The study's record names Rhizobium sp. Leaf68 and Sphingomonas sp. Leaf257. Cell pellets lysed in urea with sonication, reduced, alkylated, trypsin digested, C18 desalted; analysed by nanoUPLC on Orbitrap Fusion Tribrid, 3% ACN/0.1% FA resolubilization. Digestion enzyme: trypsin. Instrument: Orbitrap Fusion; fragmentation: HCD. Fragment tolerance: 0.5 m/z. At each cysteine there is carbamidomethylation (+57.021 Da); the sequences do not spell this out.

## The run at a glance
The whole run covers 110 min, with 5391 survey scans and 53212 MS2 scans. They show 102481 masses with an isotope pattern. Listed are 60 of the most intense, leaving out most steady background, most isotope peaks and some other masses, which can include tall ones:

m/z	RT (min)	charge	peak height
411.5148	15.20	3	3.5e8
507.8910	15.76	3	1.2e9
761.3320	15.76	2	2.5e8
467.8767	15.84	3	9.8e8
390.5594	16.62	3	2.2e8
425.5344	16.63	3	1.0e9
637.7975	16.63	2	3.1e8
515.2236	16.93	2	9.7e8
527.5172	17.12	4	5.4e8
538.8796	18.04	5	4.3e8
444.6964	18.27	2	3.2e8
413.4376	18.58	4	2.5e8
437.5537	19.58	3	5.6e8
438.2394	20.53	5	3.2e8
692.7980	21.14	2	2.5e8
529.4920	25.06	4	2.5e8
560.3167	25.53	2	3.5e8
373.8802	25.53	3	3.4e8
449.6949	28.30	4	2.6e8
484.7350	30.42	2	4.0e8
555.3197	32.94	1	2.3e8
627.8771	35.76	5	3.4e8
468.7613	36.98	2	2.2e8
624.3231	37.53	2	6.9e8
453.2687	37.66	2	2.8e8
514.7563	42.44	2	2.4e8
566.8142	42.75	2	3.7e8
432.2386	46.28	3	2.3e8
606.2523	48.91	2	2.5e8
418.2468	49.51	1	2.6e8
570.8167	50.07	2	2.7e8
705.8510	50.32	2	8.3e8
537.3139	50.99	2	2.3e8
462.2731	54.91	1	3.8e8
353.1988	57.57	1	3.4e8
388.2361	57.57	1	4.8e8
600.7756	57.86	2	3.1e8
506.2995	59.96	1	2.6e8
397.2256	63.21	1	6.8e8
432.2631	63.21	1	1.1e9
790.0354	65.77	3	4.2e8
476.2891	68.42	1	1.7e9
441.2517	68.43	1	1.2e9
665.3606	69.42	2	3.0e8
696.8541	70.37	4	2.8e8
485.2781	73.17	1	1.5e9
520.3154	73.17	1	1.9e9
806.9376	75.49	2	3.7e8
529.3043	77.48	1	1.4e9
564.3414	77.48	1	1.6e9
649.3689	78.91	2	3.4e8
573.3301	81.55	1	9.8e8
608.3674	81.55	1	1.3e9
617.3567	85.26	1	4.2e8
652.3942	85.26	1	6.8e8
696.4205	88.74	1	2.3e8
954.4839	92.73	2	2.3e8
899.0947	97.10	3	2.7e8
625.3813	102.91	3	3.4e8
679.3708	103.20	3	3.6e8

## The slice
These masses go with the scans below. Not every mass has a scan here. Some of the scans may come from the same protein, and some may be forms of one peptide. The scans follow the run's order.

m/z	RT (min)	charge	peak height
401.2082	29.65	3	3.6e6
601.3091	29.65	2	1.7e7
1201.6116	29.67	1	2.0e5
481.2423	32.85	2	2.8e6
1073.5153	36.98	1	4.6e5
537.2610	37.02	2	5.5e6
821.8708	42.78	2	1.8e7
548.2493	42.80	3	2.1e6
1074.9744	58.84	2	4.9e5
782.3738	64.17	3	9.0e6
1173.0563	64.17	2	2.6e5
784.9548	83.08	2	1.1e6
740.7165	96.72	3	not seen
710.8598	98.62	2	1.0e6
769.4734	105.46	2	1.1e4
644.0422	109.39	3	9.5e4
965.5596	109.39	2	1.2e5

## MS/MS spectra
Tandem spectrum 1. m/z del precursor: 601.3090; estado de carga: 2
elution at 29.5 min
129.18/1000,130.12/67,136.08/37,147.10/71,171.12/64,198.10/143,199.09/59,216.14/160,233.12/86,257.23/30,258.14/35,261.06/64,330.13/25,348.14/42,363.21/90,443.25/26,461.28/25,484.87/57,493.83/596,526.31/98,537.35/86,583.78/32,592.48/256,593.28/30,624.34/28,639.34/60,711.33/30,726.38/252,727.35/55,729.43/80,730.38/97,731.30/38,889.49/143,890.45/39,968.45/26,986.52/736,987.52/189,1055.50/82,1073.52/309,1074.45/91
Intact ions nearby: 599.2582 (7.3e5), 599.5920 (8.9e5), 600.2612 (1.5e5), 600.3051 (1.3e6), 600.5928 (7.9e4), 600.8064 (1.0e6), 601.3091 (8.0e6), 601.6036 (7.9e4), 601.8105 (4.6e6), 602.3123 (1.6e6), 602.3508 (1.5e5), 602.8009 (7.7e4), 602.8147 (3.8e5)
Leading candidate: KSPYSLYSEK
Assignment confidence: high
Source protein: Argininosuccinate synthase (argG, A0A7Y7UQN2, Sphingomonas sanguinis)
Assigned peaks: y1-H2O = 129.18 | y8 = 986.52 | y8^2 = 493.83 | y9 = 1073.52 | parent-H2O^2 = 592.48 | y6 = 726.38 | y8 13C = 987.52 | b2 = 216.14 | b2-H2O = 198.10 | y7 = 889.49 | y4 = 526.31 | y9 13C = 1074.45 | y3 = 363.21 | y9^2 = 537.35 | b9 = 1055.50 | y1 = 147.10 | y5 = 639.34 | y8-H2O^2 = 484.87 | y6 13C = 727.35 | y7 13C = 890.45 | imm(Y) = 136.08 | y2-H2O = 258.14 | y8-H2O = 968.45

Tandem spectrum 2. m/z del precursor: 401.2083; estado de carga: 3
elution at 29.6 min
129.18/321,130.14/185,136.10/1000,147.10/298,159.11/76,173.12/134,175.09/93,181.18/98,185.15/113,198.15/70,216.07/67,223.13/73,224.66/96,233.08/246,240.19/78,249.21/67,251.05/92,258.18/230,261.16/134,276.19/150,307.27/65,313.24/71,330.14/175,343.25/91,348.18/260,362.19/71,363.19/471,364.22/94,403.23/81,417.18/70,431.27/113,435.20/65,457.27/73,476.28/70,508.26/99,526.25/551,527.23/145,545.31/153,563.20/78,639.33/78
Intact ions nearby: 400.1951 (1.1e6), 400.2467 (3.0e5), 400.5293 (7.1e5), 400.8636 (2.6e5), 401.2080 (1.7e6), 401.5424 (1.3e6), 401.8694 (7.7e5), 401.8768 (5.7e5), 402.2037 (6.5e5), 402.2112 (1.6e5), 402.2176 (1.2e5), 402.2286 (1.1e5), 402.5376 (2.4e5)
The same neutral mass as scan 1, in a different charge state and at about the same time. Recurring here: that scan's b2, y1, y3, y4 and y5.
Leading candidate: KSPYSLYSEK
Assignment confidence: high
Source protein: Argininosuccinate synthase (argG, A0A7Y7UQN2, Sphingomonas sanguinis)
Assigned peaks: imm(Y) = 136.10 | y4 = 526.25 | y3 = 363.19 | y1-H2O = 129.18 | y1 = 147.10 | y2-H2O = 258.18 | b5-H2O = 545.31 | y2 = 276.19 | y4 13C = 527.23 | y4-H2O = 508.26 | y3 13C = 364.22 | y5 = 639.33 | b5 = 563.20 | b3 = 313.24 | b4 = 476.28 | b2-H2O = 198.15 | b2 = 216.07

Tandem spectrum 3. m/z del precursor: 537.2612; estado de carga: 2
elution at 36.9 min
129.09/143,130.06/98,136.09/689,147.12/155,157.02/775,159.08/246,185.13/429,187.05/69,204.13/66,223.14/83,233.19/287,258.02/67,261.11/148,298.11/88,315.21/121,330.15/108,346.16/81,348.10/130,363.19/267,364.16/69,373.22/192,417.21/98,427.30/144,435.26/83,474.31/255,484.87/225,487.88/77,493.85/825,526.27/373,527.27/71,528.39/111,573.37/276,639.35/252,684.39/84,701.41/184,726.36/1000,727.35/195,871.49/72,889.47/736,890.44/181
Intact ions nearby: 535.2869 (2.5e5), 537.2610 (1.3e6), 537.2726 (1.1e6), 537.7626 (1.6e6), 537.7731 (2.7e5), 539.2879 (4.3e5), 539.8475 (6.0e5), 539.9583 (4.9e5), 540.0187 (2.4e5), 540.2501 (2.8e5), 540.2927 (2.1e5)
Compared with scan 2, the neutral mass is about 128.10 Da lighter. The peaks in common include that scan's y1, y3, y4 and y5. Shifted by that mass: scan 2's b3 to 185.13 (b2 here), b4 to 348.10 (b3 here), b5 to 435.26 (b4 here).
Leading candidate: SPYSLYSEK
Assignment confidence: high
Source protein: Argininosuccinate synthase (argG, A0A7Y7UQN2, Sphingomonas sanguinis)
Assigned peaks: y6 = 726.36 | y8^2 = 493.85 | a2 = 157.02 | y7 = 889.47 | imm(Y) = 136.09 | b2 = 185.13 | y4 = 526.27 | y3 = 363.19 | y5 = 639.35 | y8-H2O^2 = 484.87 | y6 13C = 727.35 | y7 13C = 890.44 | y1 = 147.12 | y1-H2O = 129.09 | b3 = 348.10 | parent-H2O^2 = 528.39 | b3-H2O = 330.15 | b4-H2O = 417.21 | b4 = 435.26 | y3-NH3 = 346.16 | y7-H2O = 871.49 | y4 13C = 527.27 | y3 13C = 364.16 | y2-H2O = 258.02

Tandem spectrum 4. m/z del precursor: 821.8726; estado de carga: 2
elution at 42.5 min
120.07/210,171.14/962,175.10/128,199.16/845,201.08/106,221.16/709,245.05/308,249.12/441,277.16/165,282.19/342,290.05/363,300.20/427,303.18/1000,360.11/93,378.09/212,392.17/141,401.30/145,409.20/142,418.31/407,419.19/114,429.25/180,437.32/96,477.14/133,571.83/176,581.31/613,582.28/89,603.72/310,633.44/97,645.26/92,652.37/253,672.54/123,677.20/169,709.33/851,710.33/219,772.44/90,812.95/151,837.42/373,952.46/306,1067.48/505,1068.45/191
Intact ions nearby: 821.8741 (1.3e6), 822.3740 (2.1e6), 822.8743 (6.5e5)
Leading candidate: VVTFEDDQGAYDQR
Assignment confidence: high
Source protein: Argininosuccinate synthase (argG, A0A7Y7UQN2, Sphingomonas sanguinis)
Assigned peaks: y2 = 303.18 | a2 = 171.14 | y6 = 709.33 | b2 = 199.16 | y4 = 581.31 | y9 = 1067.48 | b3 = 300.20 | y3 = 418.31 | y7 = 837.42 | b3-H2O = 282.19 | y8 = 952.46 | y5 = 652.37 | y6 13C = 710.33 | imm(F) = 120.07 | y9 13C = 1068.45 | b4-H2O = 429.25 | parent-H2O^2 = 812.95 | y3-NH3 = 401.30 | y1 = 175.10 | y11^2 = 672.54 | y3 13C = 419.19 | y13^2 = 772.44 | y4 13C = 582.28

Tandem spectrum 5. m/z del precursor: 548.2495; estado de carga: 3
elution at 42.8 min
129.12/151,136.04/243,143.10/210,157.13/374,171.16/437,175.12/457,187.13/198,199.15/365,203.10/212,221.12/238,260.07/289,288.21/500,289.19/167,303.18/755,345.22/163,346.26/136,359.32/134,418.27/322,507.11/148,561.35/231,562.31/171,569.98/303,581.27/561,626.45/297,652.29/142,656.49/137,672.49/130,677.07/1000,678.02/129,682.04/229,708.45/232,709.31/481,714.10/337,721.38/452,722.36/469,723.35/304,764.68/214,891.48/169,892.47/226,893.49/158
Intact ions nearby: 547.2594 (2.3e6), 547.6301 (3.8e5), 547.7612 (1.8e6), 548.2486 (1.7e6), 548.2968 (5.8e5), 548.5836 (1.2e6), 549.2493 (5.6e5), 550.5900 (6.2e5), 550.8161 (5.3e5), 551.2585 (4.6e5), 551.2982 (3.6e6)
Same neutral mass as scan 4, at another charge and at about the same time. Recurring here: that scan's b2, y1, y2, y3, y4, y5, y6 and y11^2.
Leading candidate: VVTFEDDQGAYDQR
Assignment confidence: high
Source protein: Argininosuccinate synthase (argG, A0A7Y7UQN2, Sphingomonas sanguinis)
Assigned peaks: y2 = 303.18 | y4 = 581.27 | y6 = 709.31 | y1 = 175.12 | a2 = 171.16 | y1-H2O = 157.13 | b2 = 199.15 | y3 = 418.27 | imm(Y) = 136.04 | y5 = 652.29 | y11^2 = 672.49

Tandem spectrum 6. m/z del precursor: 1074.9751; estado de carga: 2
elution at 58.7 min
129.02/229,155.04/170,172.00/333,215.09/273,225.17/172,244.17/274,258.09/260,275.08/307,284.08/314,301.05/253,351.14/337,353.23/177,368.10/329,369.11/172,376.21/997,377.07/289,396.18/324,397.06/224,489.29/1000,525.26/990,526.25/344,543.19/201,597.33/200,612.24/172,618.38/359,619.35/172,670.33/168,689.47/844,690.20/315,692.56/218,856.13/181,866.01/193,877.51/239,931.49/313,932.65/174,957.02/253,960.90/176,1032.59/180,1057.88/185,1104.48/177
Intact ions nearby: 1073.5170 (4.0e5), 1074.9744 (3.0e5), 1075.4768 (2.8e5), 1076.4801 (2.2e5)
Leading candidate: no reliable match

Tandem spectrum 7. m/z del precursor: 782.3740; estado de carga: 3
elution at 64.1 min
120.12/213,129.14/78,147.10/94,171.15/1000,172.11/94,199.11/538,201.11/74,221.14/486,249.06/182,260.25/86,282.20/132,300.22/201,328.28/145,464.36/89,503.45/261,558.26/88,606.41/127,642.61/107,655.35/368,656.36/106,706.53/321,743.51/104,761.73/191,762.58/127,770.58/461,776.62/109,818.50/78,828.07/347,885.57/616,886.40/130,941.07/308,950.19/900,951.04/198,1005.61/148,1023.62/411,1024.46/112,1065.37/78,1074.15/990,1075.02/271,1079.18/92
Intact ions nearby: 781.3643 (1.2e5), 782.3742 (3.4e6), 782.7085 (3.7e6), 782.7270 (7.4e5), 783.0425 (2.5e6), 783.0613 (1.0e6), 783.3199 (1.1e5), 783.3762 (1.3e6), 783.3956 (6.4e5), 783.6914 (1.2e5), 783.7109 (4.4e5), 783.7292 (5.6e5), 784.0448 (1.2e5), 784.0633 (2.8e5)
Compared with scan 4, this peptide measures about 702.37 Da heavier. The peaks in common include that scan's b2 and b3. Moved by the same mass, divided by the ion's charge: scan 4's y2 to 1005.61 (y9 here), y11^2 to 1023.62 (y18^2 here).
Leading candidate: VVTFEDDQGAYDQRDAAGFIK
Assignment confidence: high
Source protein: Argininosuccinate synthase (argG, A0A7Y7UQN2, Sphingomonas sanguinis)
Assigned peaks: a2 = 171.15 | y19^2 = 1074.15 | y17^2 = 950.19 | y16^2 = 885.57 | b2 = 199.11 | y14^2 = 770.58 | y18^2 = 1023.62 | y15^2 = 828.07 | y13^2 = 706.53 | y17-H2O^2 or b17^2 = 941.07 | y9^2 = 503.45 | imm(F) = 120.12 | b3 = 300.22 | y9 = 1005.61 | b3-H2O = 282.20 | y6 = 606.41 | parent-H2O^3 = 776.62 | y11^2 = 642.61 | y1 = 147.10 | y4 = 464.36 | b5-H2O = 558.26 | y2 = 260.25 | y1-H2O = 129.14

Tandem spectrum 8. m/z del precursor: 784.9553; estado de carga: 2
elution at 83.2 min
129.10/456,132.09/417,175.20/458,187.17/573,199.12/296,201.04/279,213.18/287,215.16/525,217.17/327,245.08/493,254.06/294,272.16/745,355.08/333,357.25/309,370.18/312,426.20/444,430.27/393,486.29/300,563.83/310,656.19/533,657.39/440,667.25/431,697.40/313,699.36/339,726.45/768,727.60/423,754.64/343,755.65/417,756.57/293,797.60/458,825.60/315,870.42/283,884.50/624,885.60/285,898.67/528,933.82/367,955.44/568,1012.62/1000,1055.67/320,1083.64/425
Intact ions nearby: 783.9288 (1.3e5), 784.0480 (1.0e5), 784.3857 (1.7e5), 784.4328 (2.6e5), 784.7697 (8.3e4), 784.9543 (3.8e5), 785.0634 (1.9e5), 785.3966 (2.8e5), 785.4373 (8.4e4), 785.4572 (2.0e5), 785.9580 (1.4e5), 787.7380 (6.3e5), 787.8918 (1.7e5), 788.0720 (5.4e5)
Leading candidate: TLGLTAGASAPELLVR
Assignment confidence: high
Source protein: 4-hydroxy-3-methylbut-2-enyl diphosphate reductase (ispH, A0ABU5LTX5, Sphingomonas sanguinis)
Assigned peaks: y10 = 1012.62 | y6 = 726.45 | b3 = 272.16 | y8 = 884.50 | a2 = 187.17 | y9 = 955.44 | b2 = 215.16 | y1 = 175.20 | y7 = 797.60 | y11 = 1083.64 | y6 13C = 727.60 | a4 = 357.25 | b5 = 486.29 | b3-H2O = 254.06 | y8 13C = 885.60

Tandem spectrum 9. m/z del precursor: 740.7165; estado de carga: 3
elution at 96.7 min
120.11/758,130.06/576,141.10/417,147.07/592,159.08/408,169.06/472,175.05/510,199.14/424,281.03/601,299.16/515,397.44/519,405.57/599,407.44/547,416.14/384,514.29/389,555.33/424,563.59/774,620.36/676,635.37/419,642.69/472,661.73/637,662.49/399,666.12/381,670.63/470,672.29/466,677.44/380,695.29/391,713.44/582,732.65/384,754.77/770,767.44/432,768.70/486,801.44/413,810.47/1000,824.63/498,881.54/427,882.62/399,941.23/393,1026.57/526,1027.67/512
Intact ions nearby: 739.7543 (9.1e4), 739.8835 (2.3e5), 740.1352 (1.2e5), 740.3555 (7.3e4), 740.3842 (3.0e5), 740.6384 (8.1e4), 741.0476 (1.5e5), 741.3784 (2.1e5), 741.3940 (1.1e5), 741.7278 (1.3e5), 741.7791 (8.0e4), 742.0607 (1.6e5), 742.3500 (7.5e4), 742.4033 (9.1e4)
Leading candidate: not identified

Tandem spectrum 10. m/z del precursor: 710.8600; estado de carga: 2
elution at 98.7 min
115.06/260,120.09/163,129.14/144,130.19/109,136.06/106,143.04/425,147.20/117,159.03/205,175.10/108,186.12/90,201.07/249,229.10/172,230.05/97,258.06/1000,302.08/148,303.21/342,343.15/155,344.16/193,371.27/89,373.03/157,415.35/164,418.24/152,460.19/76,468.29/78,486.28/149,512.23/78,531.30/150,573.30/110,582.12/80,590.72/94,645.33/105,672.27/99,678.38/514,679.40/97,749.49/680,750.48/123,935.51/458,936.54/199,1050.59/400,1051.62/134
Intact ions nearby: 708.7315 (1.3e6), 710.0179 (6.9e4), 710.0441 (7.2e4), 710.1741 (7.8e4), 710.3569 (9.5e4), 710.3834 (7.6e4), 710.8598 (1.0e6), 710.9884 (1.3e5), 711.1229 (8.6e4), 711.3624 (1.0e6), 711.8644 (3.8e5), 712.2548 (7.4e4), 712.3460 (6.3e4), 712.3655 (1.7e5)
Leading candidate: AADLDWAFLDGVK
Assignment confidence: high
Source protein: 4-hydroxy-3-methylbut-2-enyl diphosphate reductase (ispH, A0ABU5LTX5, Sphingomonas sanguinis)
Assigned peaks: b3 = 258.06 | y7 = 749.49 | y6 = 678.38 | y8 = 935.51 | b2 = 143.04 | y9 = 1050.59 | y3 = 303.21 | a2 = 115.06 | imm(W) = 159.03 | y8 13C = 936.54 | y2-NH3 = 229.10 | imm(F) = 120.09 | a4 = 343.15 | y4 = 418.24 | y5 = 531.30 | b5 = 486.28 | y1-H2O = 129.14 | y9 13C = 1051.62 | y7 13C = 750.48 | y1 = 147.20 | y10-H2O^2 = 573.30 | b6 = 672.27 | y6 13C = 679.40 | b4 = 371.27

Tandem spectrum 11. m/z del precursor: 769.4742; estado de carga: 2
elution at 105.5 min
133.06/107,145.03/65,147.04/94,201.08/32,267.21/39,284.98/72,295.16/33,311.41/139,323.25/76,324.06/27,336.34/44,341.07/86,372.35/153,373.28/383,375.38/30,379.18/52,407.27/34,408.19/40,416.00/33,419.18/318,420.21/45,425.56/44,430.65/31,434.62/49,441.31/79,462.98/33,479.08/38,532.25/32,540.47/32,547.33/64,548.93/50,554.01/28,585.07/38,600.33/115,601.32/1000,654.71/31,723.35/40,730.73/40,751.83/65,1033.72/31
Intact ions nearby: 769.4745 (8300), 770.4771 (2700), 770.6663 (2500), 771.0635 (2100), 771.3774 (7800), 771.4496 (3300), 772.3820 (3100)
Leading candidate: unidentified

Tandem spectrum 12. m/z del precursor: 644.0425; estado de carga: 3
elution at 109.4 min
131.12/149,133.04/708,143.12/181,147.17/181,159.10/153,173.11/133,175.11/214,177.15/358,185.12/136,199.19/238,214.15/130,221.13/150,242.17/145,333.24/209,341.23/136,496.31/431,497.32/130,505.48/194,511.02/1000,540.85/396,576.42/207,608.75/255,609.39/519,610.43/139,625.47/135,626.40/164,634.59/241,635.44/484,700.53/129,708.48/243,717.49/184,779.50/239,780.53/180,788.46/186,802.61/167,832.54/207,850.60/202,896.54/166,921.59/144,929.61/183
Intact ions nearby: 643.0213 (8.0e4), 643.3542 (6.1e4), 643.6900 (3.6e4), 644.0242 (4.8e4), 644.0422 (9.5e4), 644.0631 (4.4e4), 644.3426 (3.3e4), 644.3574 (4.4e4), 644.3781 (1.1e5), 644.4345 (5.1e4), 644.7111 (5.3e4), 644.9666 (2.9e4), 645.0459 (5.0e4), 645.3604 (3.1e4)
Leading candidate: IGLGVGIGSAAIAAAVLYGTR
Assignment confidence: high
Source protein: DUF883 domain-containing protein (N4G62_17785, A0ABU5LVC1, Sphingomonas sanguinis)
Assigned peaks: y5 = 609.39 | y4 = 496.31 | b13^2 = 540.85 | y6 = 708.48 | y7 = 779.50 | y1 = 175.11 | y3 = 333.24 | b14^2 = 576.42 | y8-H2O = 832.54 | y8 = 850.60 | b12^2 = 505.48 | y15^2 = 717.49 | a2 = 143.12 | b11 = 896.54 | y9 = 921.59 | b4 = 341.23

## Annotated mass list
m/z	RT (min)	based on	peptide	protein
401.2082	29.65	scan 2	KSPYSLYSEK	argG
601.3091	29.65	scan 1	KSPYSLYSEK	argG
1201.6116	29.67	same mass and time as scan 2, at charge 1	KSPYSLYSEK	argG
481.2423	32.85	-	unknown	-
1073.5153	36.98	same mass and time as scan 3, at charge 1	SPYSLYSEK	argG
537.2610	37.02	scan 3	SPYSLYSEK	argG
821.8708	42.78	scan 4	VVTFEDDQGAYDQR	argG
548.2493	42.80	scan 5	VVTFEDDQGAYDQR	argG
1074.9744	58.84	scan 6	unknown	-
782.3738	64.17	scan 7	VVTFEDDQGAYDQRDAAGFIK	argG
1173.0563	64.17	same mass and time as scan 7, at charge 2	VVTFEDDQGAYDQRDAAGFIK	argG
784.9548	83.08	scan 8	TLGLTAGASAPELLVR	ispH
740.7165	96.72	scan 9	unknown	-
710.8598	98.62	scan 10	AADLDWAFLDGVK	ispH
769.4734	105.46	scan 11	unknown	-
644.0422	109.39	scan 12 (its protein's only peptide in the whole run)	IGLGVGIGSAAIAAAVLYGTR	DUF883 domain-containing protein (A0ABU5LVC1) (rests on one peptide)
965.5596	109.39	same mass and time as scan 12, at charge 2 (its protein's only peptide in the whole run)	IGLGVGIGSAAIAAAVLYGTR	DUF883 domain-containing protein (A0ABU5LVC1) (rests on one peptide)

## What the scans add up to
- Scans 1, 2, 3, 4, 5 and 7: 4 peptides of Argininosuccinate synthase (argG, A0A7Y7UQN2, Sphingomonas sanguinis). These scans cover residues 361-391 of its 406 residues.
- Scans 8 and 10: 2 peptides of 4-hydroxy-3-methylbut-2-enyl diphosphate reductase (ispH, A0ABU5LTX5, Sphingomonas sanguinis). These scans cover residues 254-282 of its 318 residues.